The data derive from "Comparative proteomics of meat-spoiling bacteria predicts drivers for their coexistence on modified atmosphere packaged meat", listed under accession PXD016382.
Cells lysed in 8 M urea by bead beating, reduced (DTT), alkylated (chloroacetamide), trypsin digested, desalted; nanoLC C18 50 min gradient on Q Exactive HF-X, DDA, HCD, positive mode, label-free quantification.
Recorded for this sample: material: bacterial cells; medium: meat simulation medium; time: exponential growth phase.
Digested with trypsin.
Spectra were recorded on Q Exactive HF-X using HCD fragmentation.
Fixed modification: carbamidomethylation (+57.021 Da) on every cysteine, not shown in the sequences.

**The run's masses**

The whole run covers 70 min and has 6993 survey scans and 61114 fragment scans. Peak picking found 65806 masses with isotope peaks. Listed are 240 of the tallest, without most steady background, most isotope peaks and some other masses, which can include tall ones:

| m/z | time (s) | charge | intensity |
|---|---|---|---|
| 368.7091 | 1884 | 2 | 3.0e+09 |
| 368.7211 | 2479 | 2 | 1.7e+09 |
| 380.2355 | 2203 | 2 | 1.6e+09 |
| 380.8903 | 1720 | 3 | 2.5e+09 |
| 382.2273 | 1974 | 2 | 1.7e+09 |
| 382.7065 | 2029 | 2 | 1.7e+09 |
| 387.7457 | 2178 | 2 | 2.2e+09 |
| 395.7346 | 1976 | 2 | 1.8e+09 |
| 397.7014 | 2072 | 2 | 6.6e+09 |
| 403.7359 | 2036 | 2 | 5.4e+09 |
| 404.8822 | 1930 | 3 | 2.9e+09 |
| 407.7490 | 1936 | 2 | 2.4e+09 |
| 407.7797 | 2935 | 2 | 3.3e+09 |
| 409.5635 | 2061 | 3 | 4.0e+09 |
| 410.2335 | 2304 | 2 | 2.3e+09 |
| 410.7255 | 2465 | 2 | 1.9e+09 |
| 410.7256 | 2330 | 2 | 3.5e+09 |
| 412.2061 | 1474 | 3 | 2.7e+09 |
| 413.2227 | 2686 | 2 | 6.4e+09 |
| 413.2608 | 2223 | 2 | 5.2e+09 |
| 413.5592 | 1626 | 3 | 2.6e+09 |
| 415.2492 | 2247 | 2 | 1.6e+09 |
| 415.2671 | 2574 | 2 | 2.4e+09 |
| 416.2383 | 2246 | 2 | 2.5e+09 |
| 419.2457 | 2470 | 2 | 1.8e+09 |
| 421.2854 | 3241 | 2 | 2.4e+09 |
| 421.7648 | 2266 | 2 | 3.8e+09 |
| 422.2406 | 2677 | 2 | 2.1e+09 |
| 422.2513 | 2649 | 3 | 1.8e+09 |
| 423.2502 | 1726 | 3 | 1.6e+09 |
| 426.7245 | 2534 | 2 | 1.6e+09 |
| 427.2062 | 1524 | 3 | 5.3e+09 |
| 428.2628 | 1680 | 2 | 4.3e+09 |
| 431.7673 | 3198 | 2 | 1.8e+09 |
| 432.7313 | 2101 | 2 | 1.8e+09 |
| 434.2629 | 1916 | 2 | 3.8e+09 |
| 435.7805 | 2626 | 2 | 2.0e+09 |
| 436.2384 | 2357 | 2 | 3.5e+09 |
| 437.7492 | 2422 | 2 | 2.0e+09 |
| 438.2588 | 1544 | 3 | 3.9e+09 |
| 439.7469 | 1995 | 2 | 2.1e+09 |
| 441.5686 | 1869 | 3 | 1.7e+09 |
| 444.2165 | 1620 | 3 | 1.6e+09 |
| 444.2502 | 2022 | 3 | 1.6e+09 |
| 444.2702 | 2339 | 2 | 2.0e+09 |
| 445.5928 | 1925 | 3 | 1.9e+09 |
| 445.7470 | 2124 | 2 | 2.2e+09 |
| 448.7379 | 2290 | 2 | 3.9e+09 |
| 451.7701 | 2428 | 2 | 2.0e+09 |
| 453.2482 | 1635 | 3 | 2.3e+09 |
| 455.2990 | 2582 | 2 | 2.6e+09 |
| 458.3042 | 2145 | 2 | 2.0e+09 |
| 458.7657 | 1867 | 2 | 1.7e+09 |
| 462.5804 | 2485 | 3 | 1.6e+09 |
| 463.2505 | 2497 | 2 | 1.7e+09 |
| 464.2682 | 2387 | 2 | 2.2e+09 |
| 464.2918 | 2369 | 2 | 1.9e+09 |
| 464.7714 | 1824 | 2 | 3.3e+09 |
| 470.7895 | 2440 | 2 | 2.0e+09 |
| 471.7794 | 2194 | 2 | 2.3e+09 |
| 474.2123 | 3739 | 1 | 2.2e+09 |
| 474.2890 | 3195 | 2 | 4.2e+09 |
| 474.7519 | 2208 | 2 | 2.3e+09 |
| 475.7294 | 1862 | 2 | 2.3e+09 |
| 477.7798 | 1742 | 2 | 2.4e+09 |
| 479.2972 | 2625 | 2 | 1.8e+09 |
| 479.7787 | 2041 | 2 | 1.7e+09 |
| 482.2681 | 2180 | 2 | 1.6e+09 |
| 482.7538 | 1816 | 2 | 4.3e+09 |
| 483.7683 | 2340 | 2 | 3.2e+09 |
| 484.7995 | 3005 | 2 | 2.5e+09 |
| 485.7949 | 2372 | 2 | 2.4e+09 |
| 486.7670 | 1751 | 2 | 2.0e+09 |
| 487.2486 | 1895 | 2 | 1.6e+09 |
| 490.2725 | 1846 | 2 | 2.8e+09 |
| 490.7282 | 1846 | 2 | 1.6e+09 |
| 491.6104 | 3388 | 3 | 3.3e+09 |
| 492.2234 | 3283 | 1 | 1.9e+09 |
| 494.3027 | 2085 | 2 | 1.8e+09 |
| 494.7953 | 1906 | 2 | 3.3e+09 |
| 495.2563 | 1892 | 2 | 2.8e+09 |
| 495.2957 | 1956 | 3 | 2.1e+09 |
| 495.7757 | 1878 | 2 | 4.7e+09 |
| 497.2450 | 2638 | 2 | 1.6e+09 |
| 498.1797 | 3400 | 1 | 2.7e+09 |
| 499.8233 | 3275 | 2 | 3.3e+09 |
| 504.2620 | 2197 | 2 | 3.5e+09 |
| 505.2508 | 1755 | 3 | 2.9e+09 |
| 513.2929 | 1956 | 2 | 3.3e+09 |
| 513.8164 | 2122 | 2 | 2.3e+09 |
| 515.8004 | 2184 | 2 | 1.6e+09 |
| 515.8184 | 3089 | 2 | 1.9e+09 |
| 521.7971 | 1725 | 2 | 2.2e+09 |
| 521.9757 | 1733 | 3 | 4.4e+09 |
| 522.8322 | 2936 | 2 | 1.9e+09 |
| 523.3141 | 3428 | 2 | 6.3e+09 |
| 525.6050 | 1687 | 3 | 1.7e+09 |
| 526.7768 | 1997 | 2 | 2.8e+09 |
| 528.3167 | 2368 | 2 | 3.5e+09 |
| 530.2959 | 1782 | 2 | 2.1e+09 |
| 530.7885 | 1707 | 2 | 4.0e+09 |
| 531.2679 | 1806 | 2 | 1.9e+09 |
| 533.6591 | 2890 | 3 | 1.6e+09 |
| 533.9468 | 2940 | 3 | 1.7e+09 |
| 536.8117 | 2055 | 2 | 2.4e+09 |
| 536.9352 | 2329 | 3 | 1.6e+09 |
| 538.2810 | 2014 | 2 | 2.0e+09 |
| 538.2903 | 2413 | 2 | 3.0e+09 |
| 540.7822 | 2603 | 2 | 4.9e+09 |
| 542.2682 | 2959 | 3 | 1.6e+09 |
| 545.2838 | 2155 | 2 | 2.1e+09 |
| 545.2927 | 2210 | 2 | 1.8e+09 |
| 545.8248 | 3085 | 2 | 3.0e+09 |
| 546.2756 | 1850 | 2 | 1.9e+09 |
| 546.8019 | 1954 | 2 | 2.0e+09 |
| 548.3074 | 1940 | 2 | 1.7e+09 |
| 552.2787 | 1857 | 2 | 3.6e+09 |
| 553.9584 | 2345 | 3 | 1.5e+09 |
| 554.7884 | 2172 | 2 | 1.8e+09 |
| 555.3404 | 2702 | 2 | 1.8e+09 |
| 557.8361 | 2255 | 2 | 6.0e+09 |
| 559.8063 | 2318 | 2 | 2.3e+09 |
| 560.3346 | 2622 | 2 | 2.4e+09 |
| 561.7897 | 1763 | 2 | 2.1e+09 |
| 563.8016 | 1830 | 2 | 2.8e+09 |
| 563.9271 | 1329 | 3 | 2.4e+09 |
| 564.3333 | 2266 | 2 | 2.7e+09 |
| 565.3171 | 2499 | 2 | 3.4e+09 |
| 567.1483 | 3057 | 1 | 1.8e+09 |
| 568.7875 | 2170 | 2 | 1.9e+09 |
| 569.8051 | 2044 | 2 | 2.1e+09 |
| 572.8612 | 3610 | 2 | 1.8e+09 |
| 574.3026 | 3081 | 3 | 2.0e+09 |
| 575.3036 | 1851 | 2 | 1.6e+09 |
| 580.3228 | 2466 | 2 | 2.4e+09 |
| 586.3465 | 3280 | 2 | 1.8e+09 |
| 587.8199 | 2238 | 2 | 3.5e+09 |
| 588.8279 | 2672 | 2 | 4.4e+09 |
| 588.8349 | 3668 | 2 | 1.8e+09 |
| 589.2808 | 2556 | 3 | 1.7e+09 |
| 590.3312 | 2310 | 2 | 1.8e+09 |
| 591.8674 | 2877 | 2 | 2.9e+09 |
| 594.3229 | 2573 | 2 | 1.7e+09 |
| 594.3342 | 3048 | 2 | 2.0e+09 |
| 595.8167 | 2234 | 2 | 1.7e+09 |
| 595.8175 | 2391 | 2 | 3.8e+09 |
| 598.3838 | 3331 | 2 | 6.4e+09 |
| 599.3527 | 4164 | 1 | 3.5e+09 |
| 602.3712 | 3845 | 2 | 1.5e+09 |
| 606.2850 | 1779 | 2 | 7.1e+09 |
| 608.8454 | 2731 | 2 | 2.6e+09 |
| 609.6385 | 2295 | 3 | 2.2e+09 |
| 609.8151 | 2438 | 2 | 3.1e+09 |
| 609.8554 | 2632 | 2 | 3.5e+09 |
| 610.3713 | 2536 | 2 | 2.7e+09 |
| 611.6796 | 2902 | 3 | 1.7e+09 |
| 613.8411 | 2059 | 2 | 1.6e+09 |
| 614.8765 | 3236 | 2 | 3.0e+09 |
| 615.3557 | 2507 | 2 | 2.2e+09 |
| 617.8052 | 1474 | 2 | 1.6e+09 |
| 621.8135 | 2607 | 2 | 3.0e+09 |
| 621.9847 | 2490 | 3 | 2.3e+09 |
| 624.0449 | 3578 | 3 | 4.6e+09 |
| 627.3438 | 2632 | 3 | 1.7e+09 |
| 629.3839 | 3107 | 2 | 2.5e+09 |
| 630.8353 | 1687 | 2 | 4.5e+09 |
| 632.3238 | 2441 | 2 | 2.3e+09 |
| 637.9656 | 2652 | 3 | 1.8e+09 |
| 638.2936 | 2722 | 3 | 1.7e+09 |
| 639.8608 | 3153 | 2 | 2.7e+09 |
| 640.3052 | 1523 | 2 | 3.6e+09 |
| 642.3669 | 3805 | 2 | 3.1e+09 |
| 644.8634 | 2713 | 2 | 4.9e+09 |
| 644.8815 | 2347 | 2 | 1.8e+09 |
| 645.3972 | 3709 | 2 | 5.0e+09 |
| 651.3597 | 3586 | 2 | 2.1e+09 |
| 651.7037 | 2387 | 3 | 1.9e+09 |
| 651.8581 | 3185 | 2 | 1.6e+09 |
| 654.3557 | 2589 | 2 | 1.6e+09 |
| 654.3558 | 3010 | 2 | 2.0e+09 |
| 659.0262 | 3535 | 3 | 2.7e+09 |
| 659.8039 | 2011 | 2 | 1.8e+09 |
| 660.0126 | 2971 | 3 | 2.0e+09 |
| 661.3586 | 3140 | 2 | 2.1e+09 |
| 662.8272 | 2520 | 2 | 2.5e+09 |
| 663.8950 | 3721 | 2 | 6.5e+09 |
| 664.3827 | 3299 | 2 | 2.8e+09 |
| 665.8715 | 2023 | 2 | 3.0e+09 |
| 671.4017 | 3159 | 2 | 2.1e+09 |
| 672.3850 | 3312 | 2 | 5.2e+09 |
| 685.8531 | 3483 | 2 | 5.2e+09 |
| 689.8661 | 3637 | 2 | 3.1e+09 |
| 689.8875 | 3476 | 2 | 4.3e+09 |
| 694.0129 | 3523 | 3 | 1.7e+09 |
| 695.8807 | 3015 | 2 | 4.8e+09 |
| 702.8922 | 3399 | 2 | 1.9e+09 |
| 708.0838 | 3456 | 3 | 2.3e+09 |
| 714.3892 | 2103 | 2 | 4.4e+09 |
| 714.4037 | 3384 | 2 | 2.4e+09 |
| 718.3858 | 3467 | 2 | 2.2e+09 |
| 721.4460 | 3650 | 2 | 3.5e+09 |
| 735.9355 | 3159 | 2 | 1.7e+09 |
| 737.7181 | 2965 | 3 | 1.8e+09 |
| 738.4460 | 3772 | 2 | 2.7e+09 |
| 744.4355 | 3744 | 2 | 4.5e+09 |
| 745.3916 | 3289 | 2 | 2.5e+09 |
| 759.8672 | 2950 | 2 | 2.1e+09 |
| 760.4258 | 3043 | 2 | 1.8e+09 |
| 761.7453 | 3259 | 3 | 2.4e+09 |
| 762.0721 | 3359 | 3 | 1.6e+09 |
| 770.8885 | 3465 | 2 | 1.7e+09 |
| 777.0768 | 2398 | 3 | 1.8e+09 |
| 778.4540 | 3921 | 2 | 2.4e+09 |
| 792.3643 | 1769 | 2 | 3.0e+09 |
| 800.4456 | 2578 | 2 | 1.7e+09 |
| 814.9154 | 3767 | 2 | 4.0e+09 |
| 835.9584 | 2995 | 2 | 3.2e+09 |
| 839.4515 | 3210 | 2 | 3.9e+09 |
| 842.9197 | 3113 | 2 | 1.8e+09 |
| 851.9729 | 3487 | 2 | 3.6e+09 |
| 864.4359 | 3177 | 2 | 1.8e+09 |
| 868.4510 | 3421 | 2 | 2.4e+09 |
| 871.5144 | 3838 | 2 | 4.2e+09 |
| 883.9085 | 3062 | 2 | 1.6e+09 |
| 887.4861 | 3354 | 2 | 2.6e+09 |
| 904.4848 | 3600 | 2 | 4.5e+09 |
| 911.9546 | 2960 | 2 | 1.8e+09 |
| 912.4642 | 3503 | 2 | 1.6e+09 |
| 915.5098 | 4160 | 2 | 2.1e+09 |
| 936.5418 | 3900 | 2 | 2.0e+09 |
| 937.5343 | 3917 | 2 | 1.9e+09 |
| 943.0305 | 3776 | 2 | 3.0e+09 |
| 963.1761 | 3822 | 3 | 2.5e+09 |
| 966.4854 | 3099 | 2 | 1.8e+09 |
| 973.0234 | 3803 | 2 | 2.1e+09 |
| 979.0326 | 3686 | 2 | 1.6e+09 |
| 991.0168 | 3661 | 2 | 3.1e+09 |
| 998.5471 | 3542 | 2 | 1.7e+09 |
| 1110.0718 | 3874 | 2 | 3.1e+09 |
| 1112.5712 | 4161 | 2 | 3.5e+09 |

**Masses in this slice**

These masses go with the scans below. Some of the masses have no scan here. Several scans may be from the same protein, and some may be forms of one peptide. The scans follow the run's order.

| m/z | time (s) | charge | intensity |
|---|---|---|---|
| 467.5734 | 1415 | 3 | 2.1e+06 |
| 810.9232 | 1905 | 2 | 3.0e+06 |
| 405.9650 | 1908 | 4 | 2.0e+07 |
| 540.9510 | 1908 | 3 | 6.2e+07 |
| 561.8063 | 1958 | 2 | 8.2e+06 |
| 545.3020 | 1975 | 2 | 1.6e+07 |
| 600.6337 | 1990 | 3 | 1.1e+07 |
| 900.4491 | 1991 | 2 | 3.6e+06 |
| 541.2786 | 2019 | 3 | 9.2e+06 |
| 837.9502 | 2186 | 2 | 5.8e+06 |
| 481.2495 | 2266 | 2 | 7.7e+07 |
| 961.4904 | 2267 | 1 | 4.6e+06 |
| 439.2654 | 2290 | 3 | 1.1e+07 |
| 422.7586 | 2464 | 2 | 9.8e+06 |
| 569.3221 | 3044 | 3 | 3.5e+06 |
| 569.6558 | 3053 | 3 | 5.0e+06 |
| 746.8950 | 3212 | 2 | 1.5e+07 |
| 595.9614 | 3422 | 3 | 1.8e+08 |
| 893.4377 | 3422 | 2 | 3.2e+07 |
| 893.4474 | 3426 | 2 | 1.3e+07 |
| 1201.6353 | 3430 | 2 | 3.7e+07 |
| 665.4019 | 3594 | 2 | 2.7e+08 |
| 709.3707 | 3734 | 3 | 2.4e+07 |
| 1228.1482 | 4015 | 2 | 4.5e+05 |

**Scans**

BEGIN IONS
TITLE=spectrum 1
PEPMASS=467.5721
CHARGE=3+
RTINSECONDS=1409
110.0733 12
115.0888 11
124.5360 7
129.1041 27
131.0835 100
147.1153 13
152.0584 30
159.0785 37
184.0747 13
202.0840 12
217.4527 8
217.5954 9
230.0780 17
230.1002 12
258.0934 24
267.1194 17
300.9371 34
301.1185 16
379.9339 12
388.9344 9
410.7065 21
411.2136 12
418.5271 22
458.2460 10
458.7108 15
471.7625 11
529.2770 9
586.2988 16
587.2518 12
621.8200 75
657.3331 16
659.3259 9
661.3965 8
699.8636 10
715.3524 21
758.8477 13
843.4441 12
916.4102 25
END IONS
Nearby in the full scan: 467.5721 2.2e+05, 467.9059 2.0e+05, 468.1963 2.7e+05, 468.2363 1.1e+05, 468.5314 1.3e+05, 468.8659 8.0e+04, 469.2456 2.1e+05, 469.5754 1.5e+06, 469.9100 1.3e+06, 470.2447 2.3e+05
Fragment assignments: no ion series assigned
Suggested sequence: no confident match

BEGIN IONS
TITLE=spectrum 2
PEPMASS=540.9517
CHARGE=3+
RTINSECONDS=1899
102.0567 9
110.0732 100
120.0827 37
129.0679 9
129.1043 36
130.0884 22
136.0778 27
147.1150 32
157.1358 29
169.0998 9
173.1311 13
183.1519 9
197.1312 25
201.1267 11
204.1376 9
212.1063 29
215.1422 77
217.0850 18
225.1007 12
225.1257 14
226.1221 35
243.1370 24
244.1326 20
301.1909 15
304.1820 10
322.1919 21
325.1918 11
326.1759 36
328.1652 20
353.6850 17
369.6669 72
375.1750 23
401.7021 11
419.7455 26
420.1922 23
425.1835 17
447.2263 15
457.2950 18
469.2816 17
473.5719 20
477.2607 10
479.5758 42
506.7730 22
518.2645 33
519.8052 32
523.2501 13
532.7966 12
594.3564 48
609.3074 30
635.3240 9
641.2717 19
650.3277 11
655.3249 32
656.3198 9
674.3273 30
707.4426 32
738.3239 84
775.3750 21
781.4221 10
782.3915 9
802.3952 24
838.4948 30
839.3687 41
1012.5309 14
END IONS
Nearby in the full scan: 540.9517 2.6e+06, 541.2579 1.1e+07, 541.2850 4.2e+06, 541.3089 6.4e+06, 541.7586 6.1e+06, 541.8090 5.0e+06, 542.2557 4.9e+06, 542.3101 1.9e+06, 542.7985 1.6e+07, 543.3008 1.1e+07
Fragment assignments: 147.1150 = y1; 447.2263 = y4; 518.2645 = y5; 655.3249 = y6; 328.1652 = y6++; 802.3952 = y7; 401.7021 = y7++; 1012.5309 = y9; 506.7730 = y9++; 650.3277 = y12++; 479.5758 = y13+++; 322.1919 = b3; 609.3074 = b6; 353.6850 = b7++; 129.1043 = y1-H2O; 130.0884 = y1-NH3; 304.1820 = b3-H2O; 157.1358 = a2; 425.1835 = internal HSEA; 102.0567 = imm E; 110.0732 = imm H; 120.0827 = imm F
Suggested sequence: AIHSEAPIFHANGEK
Estimated probability: 0.99
From: PTS fructose transporter subunit IIC (CKN69_07615, A0A7Z8CYA2)

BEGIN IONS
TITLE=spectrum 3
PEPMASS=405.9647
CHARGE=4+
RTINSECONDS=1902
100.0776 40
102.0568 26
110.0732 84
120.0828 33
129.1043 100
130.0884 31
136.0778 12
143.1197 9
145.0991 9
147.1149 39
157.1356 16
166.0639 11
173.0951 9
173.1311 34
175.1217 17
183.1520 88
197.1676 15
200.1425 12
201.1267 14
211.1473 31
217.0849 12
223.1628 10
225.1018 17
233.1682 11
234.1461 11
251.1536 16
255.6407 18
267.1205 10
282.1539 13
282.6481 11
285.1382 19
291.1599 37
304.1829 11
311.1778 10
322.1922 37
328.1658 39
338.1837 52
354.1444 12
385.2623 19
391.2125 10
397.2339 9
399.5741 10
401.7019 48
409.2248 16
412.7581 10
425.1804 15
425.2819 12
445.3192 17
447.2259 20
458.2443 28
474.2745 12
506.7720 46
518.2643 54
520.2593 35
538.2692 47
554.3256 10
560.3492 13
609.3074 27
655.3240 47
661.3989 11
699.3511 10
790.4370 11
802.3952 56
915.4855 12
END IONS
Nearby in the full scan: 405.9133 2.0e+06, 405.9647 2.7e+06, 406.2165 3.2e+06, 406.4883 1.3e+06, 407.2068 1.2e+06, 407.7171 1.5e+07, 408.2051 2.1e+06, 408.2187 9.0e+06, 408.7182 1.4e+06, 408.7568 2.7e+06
The same neutral mass as scan 2, at another charge and at about the same time. Recurring here: scan 2's y1, y4, y5, y6, y6++, y7, y7++ and y9++.
Fragment assignments: 147.1149 = y1; 447.2259 = y4; 518.2643 = y5; 655.3240 = y6; 328.1658 = y6++; 802.3952 = y7; 401.7019 = y7++; 915.4855 = y8; 458.2443 = y8++; 506.7720 = y9++; 338.1837 = y9+++; 322.1922 = b3; 409.2248 = b4; 538.2692 = b5; 609.3074 = b6; 129.1043 = y1-H2O; 130.0884 = y1-NH3; 304.1829 = b3-H2O; 391.2125 = b4-H2O; 520.2593 = b5-H2O; 157.1356 = a2; 183.1520 = internal PI-CO; 211.1473 = internal PI; 217.0849 = internal SE; 225.1018 = internal HS; 251.1536 = internal IH; 285.1382 = internal FH; 354.1444 = internal HSE; 102.0568 = imm E; 110.0732 = imm H; 120.0828 = imm F
Suggested sequence: AIHSEAPIFHANGEK
Estimated probability: 0.99
From: PTS fructose transporter subunit IIC (CKN69_07615, A0A7Z8CYA2)

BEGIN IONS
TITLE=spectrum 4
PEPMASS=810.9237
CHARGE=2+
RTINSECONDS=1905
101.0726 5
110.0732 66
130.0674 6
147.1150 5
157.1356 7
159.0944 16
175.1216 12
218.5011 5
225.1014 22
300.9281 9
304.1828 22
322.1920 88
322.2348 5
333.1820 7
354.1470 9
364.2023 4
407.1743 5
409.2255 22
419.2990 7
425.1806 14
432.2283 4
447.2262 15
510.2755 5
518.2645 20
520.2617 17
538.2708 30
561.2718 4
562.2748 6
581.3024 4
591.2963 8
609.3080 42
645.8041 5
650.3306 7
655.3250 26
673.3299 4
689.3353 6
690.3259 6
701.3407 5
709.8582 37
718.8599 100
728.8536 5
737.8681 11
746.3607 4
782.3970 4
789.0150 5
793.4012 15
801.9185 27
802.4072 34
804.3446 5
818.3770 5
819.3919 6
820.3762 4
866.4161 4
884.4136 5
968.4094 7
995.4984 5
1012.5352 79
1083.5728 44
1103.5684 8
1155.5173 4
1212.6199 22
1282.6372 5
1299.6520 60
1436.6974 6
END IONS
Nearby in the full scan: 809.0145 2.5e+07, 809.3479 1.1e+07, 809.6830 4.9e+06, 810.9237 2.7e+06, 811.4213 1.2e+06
The same neutral mass as scan 2, in a different charge state and at about the same time. The peaks in common include that scan's b3, b6, y1, y4, y5, y6, y9 and y12++.
Fragment assignments: 147.1150 = y1; 333.1820 = y3; 447.2262 = y4; 518.2645 = y5; 655.3250 = y6; 1012.5352 = y9; 1083.5728 = y10; 1212.6199 = y11; 1299.6520 = y12; 650.3306 = y12++; 718.8599 = y13++; 322.1920 = b3; 409.2255 = b4; 538.2708 = b5; 609.3080 = b6; 737.8681 = b14++; 709.8582 = y13-H2O++; 304.1828 = b3-H2O; 520.2617 = b5-H2O; 591.2963 = b6-H2O; 157.1356 = a2; 510.2755 = a5; 801.9185 = parent-H2O++; 802.4072 = parent-NH3++; 225.1014 = internal HS; 354.1470 = internal HSE; 425.1806 = internal HSEA; 110.0732 = imm H
Suggested sequence: AIHSEAPIFHANGEK
Estimated probability: 0.99
From: PTS fructose transporter subunit IIC (CKN69_07615, A0A7Z8CYA2)

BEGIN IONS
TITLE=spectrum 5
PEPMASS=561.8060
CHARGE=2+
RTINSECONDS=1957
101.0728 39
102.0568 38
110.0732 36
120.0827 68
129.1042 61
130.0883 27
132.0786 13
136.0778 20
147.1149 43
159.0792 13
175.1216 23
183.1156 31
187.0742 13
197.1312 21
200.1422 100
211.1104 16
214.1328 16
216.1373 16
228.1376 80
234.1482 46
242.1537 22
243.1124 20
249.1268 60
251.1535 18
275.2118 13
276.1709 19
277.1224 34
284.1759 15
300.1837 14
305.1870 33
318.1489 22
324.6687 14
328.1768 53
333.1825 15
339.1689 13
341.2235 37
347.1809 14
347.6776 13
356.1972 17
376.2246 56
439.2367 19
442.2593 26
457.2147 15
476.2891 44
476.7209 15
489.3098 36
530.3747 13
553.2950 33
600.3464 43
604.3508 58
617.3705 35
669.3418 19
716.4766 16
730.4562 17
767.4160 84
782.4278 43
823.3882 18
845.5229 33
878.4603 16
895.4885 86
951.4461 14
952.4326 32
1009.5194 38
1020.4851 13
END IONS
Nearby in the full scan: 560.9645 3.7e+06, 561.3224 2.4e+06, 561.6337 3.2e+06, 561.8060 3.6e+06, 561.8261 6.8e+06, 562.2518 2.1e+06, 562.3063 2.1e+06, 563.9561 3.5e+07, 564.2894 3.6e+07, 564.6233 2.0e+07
Fragment assignments: 175.1216 = y1; 276.1709 = y2; 476.2891 = y4; 604.3508 = y5; 767.4160 = y6; 1009.5194 = y8; 228.1376 = b2; 356.1972 = b3; 439.2367 = y7-H2O++; 211.1104 = b2-NH3; 339.1689 = b3-NH3; 200.1422 = a2; 553.2950 = parent-NH3++; 101.0728 = imm Q; 136.0778 = imm Y
Suggested sequence: INQYQSLTR
Estimated probability: 0.99
From: Transmembrane protein (MX635_02190, A0AAW8R6C0)

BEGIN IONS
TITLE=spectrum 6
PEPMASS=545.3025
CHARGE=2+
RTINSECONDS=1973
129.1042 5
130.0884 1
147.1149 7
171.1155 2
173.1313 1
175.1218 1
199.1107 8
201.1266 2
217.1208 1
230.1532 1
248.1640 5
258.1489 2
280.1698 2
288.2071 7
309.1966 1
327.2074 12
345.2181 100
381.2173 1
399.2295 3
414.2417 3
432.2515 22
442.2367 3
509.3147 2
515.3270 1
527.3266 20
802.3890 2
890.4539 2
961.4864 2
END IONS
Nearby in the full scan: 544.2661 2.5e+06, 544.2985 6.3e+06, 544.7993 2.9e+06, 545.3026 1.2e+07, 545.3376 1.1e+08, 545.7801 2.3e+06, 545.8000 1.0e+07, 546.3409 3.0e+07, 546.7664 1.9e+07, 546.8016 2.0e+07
Fragment assignments: 175.1218 = y1; 288.2071 = y2; 280.1698 = y5++; 890.4539 = y8; 961.4864 = y9; 802.3890 = b8
Suggested sequence: KAAEMGVDIR
Estimated probability: 0.90
From: PTS fructose transporter subunit IIC (CKN69_07615, A0A7Z8CYA2)

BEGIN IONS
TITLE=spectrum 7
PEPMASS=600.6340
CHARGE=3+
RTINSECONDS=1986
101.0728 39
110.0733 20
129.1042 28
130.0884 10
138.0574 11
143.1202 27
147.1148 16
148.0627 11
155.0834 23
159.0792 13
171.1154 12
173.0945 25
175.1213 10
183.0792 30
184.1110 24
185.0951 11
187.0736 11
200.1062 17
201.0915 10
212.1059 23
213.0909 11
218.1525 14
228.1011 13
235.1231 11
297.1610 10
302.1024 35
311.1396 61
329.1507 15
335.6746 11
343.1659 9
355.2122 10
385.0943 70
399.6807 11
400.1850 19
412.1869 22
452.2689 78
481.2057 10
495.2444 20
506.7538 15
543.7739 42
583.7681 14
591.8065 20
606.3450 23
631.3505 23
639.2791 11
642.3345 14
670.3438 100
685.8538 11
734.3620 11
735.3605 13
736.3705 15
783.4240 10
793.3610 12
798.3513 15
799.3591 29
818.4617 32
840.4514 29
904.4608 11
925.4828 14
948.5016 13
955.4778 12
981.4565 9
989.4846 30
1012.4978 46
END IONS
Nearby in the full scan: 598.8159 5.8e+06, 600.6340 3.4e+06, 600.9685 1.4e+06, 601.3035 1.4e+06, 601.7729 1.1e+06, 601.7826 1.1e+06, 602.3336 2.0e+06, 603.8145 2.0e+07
Fragment assignments: 147.1148 = y1; 218.1525 = y2; 355.2122 = y3; 452.2689 = y4; 670.3438 = y6; 335.6746 = y6++; 783.4240 = y7; 840.4514 = y8; 955.4778 = y9; 1012.4978 = y10; 506.7538 = y10++; 591.8065 = y12++; 642.3345 = y13++; 685.8538 = y14++; 736.3705 = y15++; 201.0915 = b2; 329.1507 = b3; 129.1042 = y1-H2O; 130.0884 = y1-NH3; 606.3450 = y6-CH4SO; 948.5016 = y10-CH4SO; 183.0792 = b2-H2O; 311.1396 = b3-H2O; 412.1869 = b4-H2O; 173.0945 = a2; 143.1202 = internal GL-CO; 159.0792 = internal TG; 171.1154 = internal GL; 200.1062 = internal AQ; 235.1231 = internal PH; 343.1659 = internal GLGD; 101.0728 = imm Q; 110.0733 = imm H
Suggested sequence: EAQTSTGLGDGIAM(ox)PHAK
Estimated probability: 0.99
From: PTS fructose transporter subunit IIC (CKN69_07615, A0A7Z8CYA2)

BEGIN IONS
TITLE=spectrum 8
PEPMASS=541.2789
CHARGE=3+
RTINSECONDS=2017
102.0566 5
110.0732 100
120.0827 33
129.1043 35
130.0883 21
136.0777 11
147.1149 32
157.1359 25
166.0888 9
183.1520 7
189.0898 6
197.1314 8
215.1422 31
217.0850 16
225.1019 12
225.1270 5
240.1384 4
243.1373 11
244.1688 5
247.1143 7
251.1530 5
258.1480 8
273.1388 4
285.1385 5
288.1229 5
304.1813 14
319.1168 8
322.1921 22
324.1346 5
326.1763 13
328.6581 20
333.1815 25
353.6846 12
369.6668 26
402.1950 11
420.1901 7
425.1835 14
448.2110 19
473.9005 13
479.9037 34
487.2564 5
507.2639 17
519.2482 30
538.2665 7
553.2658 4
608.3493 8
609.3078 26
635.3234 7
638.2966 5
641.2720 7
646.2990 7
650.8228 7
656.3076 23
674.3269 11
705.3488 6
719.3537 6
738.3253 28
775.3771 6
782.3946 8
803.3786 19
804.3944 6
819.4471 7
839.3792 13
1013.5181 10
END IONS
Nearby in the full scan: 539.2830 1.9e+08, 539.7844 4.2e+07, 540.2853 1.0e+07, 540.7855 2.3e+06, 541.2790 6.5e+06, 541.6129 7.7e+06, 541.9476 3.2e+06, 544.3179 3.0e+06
Against scan 2, the neutral mass is about 0.98 Da heavier. The peaks in common include scan 2's b3, b6, b7++ and y1. Moved by the same mass, divided by the ion's charge: scan 2's y4 to 448.2110, y5 to 519.2482, y6 to 656.3076, y6++ to 328.6581, y7 to 803.3786.
Fragment assignments: 147.1149 = y1; 333.1815 = y3; 448.2110 = y4; 519.2482 = y5; 656.3076 = y6; 328.6581 = y6++; 803.3786 = y7; 402.1950 = y7++; 1013.5181 = y9; 507.2639 = y9++; 650.8228 = y12++; 719.3537 = y13++; 479.9037 = y13+++; 322.1921 = b3; 538.2665 = b5; 609.3078 = b6; 353.6846 = b7++; 819.4471 = b8; 129.1043 = y1-H2O; 130.0883 = y1-NH3; 258.1480 = y2-H2O; 638.2966 = y6-H2O; 304.1813 = b3-H2O; 157.1359 = a2; 189.0898 = internal SE-CO; 217.0850 = internal SE; 225.1019 = internal HS; 251.1530 = internal IH; 285.1385 = internal FH; 288.1229 = internal SEA; 324.1346 = internal HAN(deam); 425.1835 = internal HSEA; 102.0566 = imm E; 110.0732 = imm H; 120.0827 = imm F
Suggested sequence: AIHSEAPIFHAN(deam)GEK
Estimated probability: 0.99
From: PTS fructose transporter subunit IIC (CKN69_07615, A0A7Z8CYA2)

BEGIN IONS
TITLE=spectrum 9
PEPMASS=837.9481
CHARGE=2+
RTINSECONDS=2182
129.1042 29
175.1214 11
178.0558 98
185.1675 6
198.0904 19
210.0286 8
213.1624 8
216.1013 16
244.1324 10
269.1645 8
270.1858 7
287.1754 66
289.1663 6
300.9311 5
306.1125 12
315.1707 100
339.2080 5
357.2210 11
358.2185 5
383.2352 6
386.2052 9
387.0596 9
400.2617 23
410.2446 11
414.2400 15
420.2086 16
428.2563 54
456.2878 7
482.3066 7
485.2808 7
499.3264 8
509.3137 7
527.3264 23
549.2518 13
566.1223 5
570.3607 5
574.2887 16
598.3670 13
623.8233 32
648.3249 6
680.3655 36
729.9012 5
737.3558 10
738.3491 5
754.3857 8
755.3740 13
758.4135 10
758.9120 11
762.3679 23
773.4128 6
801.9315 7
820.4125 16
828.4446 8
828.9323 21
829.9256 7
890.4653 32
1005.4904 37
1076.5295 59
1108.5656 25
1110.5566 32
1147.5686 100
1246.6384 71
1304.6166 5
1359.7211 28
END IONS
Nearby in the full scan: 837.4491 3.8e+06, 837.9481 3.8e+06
Fragment assignments: 175.1214 = y1; 289.1663 = y2; 420.2086 = y3; 549.2518 = y4; 648.3249 = y5; 762.3679 = y6; 890.4653 = y7; 1005.4904 = y8; 1076.5295 = y9; 1147.5686 = y10; 574.2887 = y10++; 1246.6384 = y11; 623.8233 = y11++; 1359.7211 = y12; 680.3655 = y12++; 729.9012 = y13++; 758.4135 = y14++; 801.9315 = y15++; 216.1013 = b3; 315.1707 = b4; 428.2563 = b5; 527.3264 = b6; 598.3670 = b7; 198.0904 = b3-H2O; 410.2446 = b5-H2O; 509.3137 = b6-H2O; 287.1754 = a4; 400.2617 = a5; 828.4446 = parent-H2O++; 828.9323 = parent-NH3++; 185.1675 = internal VI-CO; 213.1624 = internal VI; 244.1324 = internal DK; 270.1858 = internal GVI; 357.2210 = internal SGVI; 758.9120 = y14++ isotope
Suggested sequence: ASGVIVAADKNVEMNR as its M+1 isotope
Estimated probability: 0.99
From: PTS fructose transporter subunit IIC (CKN69_07615, A0A7Z8CYA2)

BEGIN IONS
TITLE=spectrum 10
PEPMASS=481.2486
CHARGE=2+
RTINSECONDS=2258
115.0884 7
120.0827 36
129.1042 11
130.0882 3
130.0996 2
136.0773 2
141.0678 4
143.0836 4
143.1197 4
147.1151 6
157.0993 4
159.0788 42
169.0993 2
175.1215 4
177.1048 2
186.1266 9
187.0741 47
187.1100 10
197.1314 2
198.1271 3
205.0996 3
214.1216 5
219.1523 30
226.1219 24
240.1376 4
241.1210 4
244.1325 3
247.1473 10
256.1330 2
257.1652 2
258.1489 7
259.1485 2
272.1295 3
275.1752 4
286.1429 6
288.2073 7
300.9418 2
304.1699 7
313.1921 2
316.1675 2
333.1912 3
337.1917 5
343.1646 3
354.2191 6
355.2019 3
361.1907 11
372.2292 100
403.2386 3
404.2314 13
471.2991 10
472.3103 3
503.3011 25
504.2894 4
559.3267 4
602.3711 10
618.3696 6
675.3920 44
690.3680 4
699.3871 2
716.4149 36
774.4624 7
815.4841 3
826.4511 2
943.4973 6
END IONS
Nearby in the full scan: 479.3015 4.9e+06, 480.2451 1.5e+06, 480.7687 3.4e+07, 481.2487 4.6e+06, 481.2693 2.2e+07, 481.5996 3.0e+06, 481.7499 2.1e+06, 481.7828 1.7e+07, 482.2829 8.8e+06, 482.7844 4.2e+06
Fragment assignments: 175.1215 = y1; 288.2073 = y2; 403.2386 = y3; 559.3267 = y5; 690.3680 = y6; 143.0836 = b2; 272.1295 = b3; 115.0884 = a2; 244.1325 = a3
Suggested sequence: AAEMGVDIR
Estimated probability: 0.90
From: PTS fructose transporter subunit IIC (CKN69_07615, A0A7Z8CYA2)
Likely co-fragmented peptide: DAVGFVPQK/2 at m/z 480.77, with 147.1151 = y1; 187.0741 = b2; 275.1752 = y2; 286.1429 = b3; 343.1646 = b4; 372.2292 = y3; 471.2991 = y4; 618.3696 = y5; 675.3920 = y6; 774.4624 = y7

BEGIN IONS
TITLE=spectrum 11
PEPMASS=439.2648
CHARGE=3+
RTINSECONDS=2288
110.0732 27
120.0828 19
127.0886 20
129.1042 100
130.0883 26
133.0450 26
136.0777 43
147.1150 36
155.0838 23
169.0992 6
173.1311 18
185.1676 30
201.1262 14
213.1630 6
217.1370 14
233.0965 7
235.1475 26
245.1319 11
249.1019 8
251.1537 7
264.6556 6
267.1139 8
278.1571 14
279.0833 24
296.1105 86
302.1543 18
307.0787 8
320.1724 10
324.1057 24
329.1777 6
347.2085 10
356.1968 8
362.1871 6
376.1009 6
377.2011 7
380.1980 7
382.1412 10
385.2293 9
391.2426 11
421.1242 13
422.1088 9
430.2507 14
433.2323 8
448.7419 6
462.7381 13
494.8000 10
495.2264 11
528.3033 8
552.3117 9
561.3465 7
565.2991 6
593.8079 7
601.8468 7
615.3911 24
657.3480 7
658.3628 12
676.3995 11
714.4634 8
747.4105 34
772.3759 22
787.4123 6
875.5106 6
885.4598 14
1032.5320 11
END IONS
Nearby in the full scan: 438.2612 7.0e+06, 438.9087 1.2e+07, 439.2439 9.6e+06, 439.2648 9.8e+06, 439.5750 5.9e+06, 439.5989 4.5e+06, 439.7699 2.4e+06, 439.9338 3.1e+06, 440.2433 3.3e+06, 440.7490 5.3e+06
Fragment assignments: 347.2085 = y3; 561.3465 = y5; 747.4105 = y7; 875.5106 = y8; 494.8000 = y9++; 552.3117 = y10++; 601.8468 = y11++; 213.1630 = b2; 185.1676 = a2
Suggested sequence: LVDLKGETIATR
Estimated probability: 0.90
From: tRNA-dihydrouridine synthase (CKN69_09300, A0A2R8A3F0)
Likely co-fragmented peptide: KGPFIDEHLMK/3 at m/z 438.91, with 147.1150 = y1; 278.1571 = y2; 391.2426 = y3; 430.2507 = b4; 528.3033 = y4; 657.3480 = y5; 658.3628 = b6; 772.3759 = y6; 787.4123 = b7; 885.4598 = y7; 1032.5320 = y8

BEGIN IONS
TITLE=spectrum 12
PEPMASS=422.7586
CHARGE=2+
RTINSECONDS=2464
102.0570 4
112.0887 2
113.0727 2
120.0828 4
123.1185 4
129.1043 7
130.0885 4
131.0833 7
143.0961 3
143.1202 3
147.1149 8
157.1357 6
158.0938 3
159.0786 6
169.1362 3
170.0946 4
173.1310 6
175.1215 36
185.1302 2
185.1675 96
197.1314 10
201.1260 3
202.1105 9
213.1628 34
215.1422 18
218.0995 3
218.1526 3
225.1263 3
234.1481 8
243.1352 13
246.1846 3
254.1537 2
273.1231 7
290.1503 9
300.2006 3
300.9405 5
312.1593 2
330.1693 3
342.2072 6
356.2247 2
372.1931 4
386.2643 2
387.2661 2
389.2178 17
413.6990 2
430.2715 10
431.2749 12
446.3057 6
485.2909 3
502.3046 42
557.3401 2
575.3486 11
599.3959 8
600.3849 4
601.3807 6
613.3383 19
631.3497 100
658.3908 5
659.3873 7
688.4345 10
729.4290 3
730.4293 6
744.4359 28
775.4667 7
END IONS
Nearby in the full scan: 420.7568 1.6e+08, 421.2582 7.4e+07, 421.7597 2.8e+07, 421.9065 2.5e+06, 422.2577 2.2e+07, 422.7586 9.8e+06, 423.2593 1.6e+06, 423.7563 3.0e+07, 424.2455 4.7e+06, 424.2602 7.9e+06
Fragment assignments: no ion series assigned
Suggested sequence: not identified

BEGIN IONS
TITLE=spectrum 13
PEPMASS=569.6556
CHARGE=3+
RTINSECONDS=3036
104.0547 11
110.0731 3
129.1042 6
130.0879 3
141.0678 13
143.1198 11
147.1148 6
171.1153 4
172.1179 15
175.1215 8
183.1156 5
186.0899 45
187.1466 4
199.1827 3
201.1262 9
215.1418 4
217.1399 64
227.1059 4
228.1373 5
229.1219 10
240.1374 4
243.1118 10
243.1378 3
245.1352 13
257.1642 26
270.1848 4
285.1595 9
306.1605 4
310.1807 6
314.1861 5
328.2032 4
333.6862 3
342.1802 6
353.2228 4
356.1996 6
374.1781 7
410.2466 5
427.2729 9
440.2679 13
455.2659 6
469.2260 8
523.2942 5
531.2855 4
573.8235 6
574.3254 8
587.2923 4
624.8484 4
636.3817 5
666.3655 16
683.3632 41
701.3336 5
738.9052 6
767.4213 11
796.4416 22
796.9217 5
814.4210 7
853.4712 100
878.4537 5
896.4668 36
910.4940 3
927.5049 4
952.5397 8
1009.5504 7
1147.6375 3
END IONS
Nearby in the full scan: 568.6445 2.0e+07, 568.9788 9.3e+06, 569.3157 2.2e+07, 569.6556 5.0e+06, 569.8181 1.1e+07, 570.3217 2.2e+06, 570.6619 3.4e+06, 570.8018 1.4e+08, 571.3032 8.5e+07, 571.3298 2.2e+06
Fragment assignments: 175.1215 = y1; 440.2679 = y4; 285.1595 = y5++; 666.3655 = y6; 333.6862 = y6++; 701.3336 = b6; 814.4210 = b7; 927.5049 = b8; 624.8484 = b11-H2O++; 110.0731 = imm H
Suggested sequence: HYLETGILLPEPPAR as its M+1 isotope
Estimated probability: 0.75
From: tRNA-dihydrouridine synthase (CKN69_09300, A0A2R8A3F0), if the peptide is right

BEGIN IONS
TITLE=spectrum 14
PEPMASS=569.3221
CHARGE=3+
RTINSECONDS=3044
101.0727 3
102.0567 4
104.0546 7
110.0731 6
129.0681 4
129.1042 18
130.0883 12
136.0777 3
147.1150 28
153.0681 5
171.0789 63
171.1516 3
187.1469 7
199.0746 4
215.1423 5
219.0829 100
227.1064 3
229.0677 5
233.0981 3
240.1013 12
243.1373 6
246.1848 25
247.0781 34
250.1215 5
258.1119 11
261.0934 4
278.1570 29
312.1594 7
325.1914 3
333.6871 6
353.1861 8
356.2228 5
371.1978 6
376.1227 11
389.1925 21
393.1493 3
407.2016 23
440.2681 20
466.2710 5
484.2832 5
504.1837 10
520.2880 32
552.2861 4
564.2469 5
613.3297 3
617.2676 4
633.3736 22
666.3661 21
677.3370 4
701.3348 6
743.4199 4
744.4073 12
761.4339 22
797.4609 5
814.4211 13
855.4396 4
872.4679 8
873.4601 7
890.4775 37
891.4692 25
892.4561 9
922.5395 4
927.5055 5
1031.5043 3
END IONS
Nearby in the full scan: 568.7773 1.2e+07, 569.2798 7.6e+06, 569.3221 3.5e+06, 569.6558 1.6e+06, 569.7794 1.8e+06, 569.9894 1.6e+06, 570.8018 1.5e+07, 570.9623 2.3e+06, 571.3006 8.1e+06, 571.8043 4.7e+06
Fragment assignments: 440.2681 = y4; 666.3661 = y6; 333.6871 = y6++; 701.3348 = b6; 814.4211 = b7; 927.5055 = b8; 552.2861 = y5-NH3; 761.4339 = y7-H2O; 102.0567 = imm E; 110.0731 = imm H; 136.0777 = imm Y
Suggested sequence: HYLETGILLPEPPAR
Estimated probability: 0.90
From: tRNA-dihydrouridine synthase (CKN69_09300, A0A2R8A3F0)
Likely co-fragmented peptide: DMEQIIEMK/2 at m/z 568.78, with 147.1150 = y1; 247.0781 = b2; 278.1570 = y2; 376.1227 = b3; 407.2016 = y3; 504.1837 = b4; 520.2880 = y4; 617.2676 = b5; 633.3736 = y5; 890.4775 = y7

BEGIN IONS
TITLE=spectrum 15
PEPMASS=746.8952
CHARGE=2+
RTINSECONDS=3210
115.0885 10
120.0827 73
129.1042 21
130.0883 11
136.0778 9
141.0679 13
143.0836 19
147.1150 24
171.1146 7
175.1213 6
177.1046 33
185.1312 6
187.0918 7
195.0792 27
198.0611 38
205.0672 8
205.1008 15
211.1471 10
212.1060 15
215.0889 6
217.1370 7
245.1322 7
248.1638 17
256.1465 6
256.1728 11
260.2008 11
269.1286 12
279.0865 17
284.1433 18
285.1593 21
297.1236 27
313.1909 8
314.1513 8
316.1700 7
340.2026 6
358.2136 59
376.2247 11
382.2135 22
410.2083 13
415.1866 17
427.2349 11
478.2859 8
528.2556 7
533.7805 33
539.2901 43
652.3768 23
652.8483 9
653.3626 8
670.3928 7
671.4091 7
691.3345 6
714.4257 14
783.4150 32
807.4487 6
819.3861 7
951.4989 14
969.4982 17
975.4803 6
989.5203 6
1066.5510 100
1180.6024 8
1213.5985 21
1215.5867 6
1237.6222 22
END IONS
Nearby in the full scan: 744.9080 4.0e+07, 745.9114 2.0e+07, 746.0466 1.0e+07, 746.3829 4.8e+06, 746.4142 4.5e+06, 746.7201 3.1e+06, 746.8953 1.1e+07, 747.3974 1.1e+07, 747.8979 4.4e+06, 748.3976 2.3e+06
Fragment assignments: 147.1150 = y1; 248.1638 = y2; 376.2247 = y3; 539.2901 = y4; 652.3768 = y5; 783.4150 = y6; 969.4982 = y7; 1066.5510 = y8; 533.7805 = y8++; 1180.6024 = y9; 1237.6222 = y10; 143.0836 = b2; 256.1728 = b3; 313.1909 = b4; 427.2349 = b5; 129.1042 = y1-H2O; 130.0883 = y1-NH3; 358.2136 = y3-H2O; 410.2083 = b5-NH3; 115.0885 = a2; 171.1146 = internal LG; 185.1312 = internal AL; 212.1060 = internal NP; 256.1465 = internal PW-CO; 269.1286 = internal GNP; 284.1433 = internal PW; 285.1593 = internal LGN; 382.2135 = internal LGNP; 415.1866 = internal PWM; 691.3345 = internal PWMIY; 136.0778 = imm Y
Suggested sequence: AALGNPWMIYQTK
Estimated probability: 0.99
From: tRNA-dihydrouridine synthase (CKN69_09300, A0A2R8A3F0)
Likely co-fragmented peptide: M(ox)MFDGSSIEGFVR/2 at m/z 746.34, with 175.1213 = y1; 279.0865 = b2; 478.2859 = y4; 807.4487 = y7; 951.4989 = y9; 1213.5985 = y11

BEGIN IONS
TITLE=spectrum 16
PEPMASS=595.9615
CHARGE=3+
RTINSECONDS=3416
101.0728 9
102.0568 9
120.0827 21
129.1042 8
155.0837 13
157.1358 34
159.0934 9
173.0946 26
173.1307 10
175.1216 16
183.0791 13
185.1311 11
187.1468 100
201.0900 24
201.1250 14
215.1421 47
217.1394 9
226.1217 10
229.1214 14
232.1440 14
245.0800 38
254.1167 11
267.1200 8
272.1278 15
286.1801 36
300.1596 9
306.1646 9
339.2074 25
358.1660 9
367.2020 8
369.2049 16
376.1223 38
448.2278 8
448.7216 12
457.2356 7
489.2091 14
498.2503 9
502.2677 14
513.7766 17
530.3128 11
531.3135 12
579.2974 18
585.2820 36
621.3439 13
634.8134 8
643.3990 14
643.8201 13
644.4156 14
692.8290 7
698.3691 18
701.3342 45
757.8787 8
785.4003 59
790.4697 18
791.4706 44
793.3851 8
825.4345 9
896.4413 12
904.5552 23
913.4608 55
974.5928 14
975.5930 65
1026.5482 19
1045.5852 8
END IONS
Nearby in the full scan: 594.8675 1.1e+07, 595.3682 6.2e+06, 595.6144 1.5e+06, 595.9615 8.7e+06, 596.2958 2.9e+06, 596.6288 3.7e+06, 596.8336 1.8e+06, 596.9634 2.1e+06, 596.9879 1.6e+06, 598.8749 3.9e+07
Fragment assignments: 175.1216 = y1; 232.1440 = y2; 369.2049 = y3; 498.2503 = y4; 585.2820 = y5; 698.3691 = y6; 785.4003 = y7; 913.4608 = y8; 457.2356 = y8++; 1026.5482 = y9; 513.7766 = y9++; 579.2974 = y10++; 643.8201 = y11++; 701.3342 = y12++; 757.8787 = y13++; 201.0900 = b2; 272.1278 = b3; 896.4413 = y8-NH3; 448.2278 = y8-H2O++; 448.7216 = y8-NH3++; 634.8134 = y11-H2O++; 183.0791 = b2-H2O; 254.1167 = b3-H2O; 367.2020 = b4-H2O; 102.0568 = a1; 173.0946 = a2; 300.1596 = internal AID; 358.1660 = internal IDE; 376.1223 = internal DEM; 489.2091 = internal IDEM; 101.0728 = imm Q
Suggested sequence: EAAIDEMIQSLSEHGR
Estimated probability: 0.99
From: PTS fructose transporter subunit IIC (CKN69_07615, A0A7Z8CYA2)
Likely co-fragmented peptide: TIALFINQIR/2 at m/z 594.87, with 215.1421 = b2; 286.1801 = b3; 530.3128 = y4; 643.3990 = y5; 790.4697 = y6; 974.5928 = y8

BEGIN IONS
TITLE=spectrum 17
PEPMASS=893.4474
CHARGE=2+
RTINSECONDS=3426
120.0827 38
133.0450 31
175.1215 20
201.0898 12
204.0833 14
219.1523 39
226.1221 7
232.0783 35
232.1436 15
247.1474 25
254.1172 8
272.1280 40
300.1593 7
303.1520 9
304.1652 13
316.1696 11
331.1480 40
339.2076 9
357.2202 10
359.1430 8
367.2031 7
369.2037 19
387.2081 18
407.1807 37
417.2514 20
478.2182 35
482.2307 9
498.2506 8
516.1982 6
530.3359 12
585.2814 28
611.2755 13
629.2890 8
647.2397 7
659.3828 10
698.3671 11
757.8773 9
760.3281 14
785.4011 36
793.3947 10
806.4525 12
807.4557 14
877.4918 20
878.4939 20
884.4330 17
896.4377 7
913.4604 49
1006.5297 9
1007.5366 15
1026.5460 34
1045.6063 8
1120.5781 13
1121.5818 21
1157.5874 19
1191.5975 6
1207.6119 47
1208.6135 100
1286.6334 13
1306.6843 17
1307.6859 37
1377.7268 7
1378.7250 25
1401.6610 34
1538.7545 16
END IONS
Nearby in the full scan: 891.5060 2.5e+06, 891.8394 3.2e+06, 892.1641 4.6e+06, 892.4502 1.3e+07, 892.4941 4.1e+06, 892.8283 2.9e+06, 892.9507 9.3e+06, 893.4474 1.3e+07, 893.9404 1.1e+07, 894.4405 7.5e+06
The same neutral mass as scan 16, at another charge and at about the same time. Shared peaks include that scan's y3, y4, y5, y6, y7, y8, y9 and y13++.
Fragment assignments: 175.1215 = y1; 232.1436 = y2; 369.2037 = y3; 498.2506 = y4; 585.2814 = y5; 698.3671 = y6; 785.4011 = y7; 913.4604 = y8; 1026.5460 = y9; 1157.5874 = y10; 1286.6334 = y11; 1401.6610 = y12; 757.8773 = y13++; 793.3947 = y14++; 201.0898 = b2; 272.1280 = b3; 629.2890 = b6; 760.3281 = b7; 896.4377 = y8-NH3; 254.1172 = b3-H2O; 367.2031 = b4-H2O; 482.2307 = b5-H2O; 611.2755 = b6-H2O; 884.4330 = parent-H2O++; 300.1593 = internal AID
Suggested sequence: EAAIDEMIQSLSEHGR
Estimated probability: 0.90
From: PTS fructose transporter subunit IIC (CKN69_07615, A0A7Z8CYA2)

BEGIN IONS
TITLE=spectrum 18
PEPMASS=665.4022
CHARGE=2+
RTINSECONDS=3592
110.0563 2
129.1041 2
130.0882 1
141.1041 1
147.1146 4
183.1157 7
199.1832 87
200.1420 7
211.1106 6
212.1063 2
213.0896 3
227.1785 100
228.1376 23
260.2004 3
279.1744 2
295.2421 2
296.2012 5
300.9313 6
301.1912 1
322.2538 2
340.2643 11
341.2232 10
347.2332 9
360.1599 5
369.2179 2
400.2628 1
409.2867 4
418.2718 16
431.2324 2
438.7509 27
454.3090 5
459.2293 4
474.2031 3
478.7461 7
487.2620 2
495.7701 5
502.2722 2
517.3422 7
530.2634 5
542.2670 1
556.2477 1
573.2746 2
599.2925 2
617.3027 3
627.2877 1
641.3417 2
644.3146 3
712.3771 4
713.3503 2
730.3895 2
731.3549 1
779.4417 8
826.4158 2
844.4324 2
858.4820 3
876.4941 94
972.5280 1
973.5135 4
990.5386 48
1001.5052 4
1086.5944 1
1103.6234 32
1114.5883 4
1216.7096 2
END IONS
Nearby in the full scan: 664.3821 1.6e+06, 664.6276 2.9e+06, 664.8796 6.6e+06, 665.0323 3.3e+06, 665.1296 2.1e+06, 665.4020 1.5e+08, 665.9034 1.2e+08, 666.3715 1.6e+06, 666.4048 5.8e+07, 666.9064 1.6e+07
Fragment assignments: 147.1146 = y1; 260.2004 = y2; 347.2332 = y3; 418.2718 = y4; 517.3422 = y5; 779.4417 = y7; 876.4941 = y8; 438.7509 = y8++; 990.5386 = y9; 495.7701 = y9++; 1103.6234 = y10; 1216.7096 = y11; 227.1785 = b2; 340.2643 = b3; 454.3090 = b4; 129.1041 = y1-H2O; 130.0882 = y1-NH3; 400.2628 = y4-H2O; 858.4820 = y8-H2O; 972.5280 = y9-H2O; 973.5135 = y9-NH3; 487.2620 = y9-NH3++; 1086.5944 = y10-NH3; 322.2538 = b3-H2O; 199.1832 = a2; 200.1420 = internal IN-CO; 212.1063 = internal NP; 213.0896 = internal PD; 228.1376 = internal IN; 341.2232 = internal LIN; 360.1599 = internal PDF; 459.2293 = internal PDFV; 474.2031 = internal NPDF; 617.3027 = internal PDFVAS
Suggested sequence: LLINPDFVASLK
Estimated probability: 0.99
From: PTS fructose transporter subunit IIC (CKN69_07615, A0A7Z8CYA2)

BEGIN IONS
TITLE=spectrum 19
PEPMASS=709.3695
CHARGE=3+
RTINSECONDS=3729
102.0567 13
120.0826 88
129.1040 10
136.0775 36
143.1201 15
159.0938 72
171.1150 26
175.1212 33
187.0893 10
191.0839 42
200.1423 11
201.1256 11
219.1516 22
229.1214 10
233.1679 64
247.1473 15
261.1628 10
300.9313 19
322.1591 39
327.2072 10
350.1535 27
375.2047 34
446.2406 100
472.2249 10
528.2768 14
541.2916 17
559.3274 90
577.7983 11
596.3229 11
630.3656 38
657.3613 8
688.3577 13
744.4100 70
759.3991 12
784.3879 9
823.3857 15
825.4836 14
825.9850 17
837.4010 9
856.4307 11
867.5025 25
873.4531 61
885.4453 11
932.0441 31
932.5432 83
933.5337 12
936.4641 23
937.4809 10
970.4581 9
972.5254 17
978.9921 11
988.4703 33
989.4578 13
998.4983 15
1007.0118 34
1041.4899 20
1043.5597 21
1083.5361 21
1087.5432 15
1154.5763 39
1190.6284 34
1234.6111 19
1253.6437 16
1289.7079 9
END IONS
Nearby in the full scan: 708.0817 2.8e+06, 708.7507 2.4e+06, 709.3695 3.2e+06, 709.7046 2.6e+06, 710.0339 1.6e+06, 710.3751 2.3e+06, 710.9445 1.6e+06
Fragment assignments: 175.1212 = y1; 375.2047 = y3; 446.2406 = y4; 559.3274 = y5; 630.3656 = y6; 744.4100 = y7; 873.4531 = y8; 972.5254 = y9; 1043.5597 = y10; 1190.6284 = y11; 1289.7079 = y12; 885.4453 = y16++; 1007.0118 = y18++; 171.1150 = b2; 472.2249 = b4; 837.4010 = b7; 936.4641 = b8; 1083.5361 = b9; 1154.5763 = b10; 577.7983 = b10++; 1253.6437 = b11; 784.3879 = b14++; 856.4307 = y8-NH3; 998.4983 = y18-NH3++; 143.1201 = a2; 201.1256 = internal DL-CO; 219.1516 = internal VF-CO; 229.1214 = internal DL; 247.1473 = internal VF; 327.2072 = internal ALAA; 102.0567 = imm E; 120.0826 = imm F; 159.0938 = imm W
Suggested sequence: IGWDLDHVFAVENALAAER
Estimated probability: 0.99
From: tRNA-dihydrouridine synthase (CKN69_09300, A0A2R8A3F0)
Likely co-fragmented peptide: YWASLGDVFVNDAFGTAHR/3 at m/z 709.35, with 350.1535 = b2; 541.2916 = y5; 688.3577 = y6; 759.3991 = y7; 988.4703 = y9; 1087.5432 = y10; 1234.6111 = y11

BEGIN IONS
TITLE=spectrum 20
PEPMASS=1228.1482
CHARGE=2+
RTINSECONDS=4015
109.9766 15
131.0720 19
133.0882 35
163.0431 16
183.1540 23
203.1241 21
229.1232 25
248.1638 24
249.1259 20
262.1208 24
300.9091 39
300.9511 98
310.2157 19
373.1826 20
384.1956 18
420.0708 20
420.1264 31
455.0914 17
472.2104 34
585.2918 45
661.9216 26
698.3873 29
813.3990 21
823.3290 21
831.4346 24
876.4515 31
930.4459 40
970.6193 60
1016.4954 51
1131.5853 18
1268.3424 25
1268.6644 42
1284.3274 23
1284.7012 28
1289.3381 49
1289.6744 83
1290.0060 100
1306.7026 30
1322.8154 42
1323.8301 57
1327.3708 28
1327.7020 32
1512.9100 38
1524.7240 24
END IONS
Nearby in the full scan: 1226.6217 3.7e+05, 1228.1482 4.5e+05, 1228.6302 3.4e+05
Fragment assignments: no ion series assigned
Suggested sequence: no peptide assigned

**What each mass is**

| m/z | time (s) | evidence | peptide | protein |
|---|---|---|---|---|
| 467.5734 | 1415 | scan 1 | unassigned | - |
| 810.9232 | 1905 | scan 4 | AIHSEAPIFHANGEK | PTS fructose transporter subunit IIC (A0A7Z8CYA2) |
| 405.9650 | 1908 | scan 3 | AIHSEAPIFHANGEK | PTS fructose transporter subunit IIC (A0A7Z8CYA2) |
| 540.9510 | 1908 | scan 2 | AIHSEAPIFHANGEK | PTS fructose transporter subunit IIC (A0A7Z8CYA2) |
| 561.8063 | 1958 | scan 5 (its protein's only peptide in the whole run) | INQYQSLTR | Transmembrane protein (A0AAW8R6C0) (rests on one peptide) |
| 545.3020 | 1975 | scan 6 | KAAEMGVDIR | PTS fructose transporter subunit IIC (A0A7Z8CYA2) |
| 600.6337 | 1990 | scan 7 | EAQTSTGLGDGIAM(ox)PHAK | PTS fructose transporter subunit IIC (A0A7Z8CYA2) |
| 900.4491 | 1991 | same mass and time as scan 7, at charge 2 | EAQTSTGLGDGIAM(ox)PHAK | PTS fructose transporter subunit IIC (A0A7Z8CYA2) |
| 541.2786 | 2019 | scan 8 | AIHSEAPIFHAN(deam)GEK | PTS fructose transporter subunit IIC (A0A7Z8CYA2) |
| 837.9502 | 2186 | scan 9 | ASGVIVAADKNVEMNR as its M+1 isotope | PTS fructose transporter subunit IIC (A0A7Z8CYA2) |
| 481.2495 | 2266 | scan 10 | AAEMGVDIR | PTS fructose transporter subunit IIC (A0A7Z8CYA2) |
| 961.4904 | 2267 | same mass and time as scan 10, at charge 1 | AAEMGVDIR | PTS fructose transporter subunit IIC (A0A7Z8CYA2) |
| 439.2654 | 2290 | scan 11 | LVDLKGETIATR | tRNA-dihydrouridine synthase (A0A2R8A3F0) |
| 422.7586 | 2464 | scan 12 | unassigned | - |
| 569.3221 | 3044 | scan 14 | HYLETGILLPEPPAR | tRNA-dihydrouridine synthase (A0A2R8A3F0) |
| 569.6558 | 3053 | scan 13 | HYLETGILLPEPPAR as its M+1 isotope (uncertain) | tRNA-dihydrouridine synthase (A0A2R8A3F0), if the peptide is right |
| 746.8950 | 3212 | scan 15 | AALGNPWMIYQTK | tRNA-dihydrouridine synthase (A0A2R8A3F0) |
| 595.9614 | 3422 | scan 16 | EAAIDEMIQSLSEHGR | PTS fructose transporter subunit IIC (A0A7Z8CYA2) |
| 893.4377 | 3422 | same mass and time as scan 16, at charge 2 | EAAIDEMIQSLSEHGR | PTS fructose transporter subunit IIC (A0A7Z8CYA2) |
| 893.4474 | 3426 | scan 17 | EAAIDEMIQSLSEHGR | PTS fructose transporter subunit IIC (A0A7Z8CYA2) |
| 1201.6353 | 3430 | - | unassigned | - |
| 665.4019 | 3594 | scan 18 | LLINPDFVASLK | PTS fructose transporter subunit IIC (A0A7Z8CYA2) |
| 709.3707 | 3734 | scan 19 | IGWDLDHVFAVENALAAER | tRNA-dihydrouridine synthase (A0A2R8A3F0) |
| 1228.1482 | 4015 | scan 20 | unassigned | - |

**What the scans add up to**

- Scans 2, 3, 4, 6, 7, 8, 9, 10, 16, 17 and 18: 7 peptides of PTS fructose transporter subunit IIC (CKN69_07615, A0A7Z8CYA2). These scans cover residues 22-37, 52-69, 123-134, 199-208, 229-244 and 269-283 of its 628 residues.
- Scans 11, 14, 15 and 19: 4 peptides of tRNA-dihydrouridine synthase (CKN69_09300, A0A2R8A3F0). These scans cover residues 144-162, 228-255 and 268-279 of its 331 residues. Scan 13 may belong here too.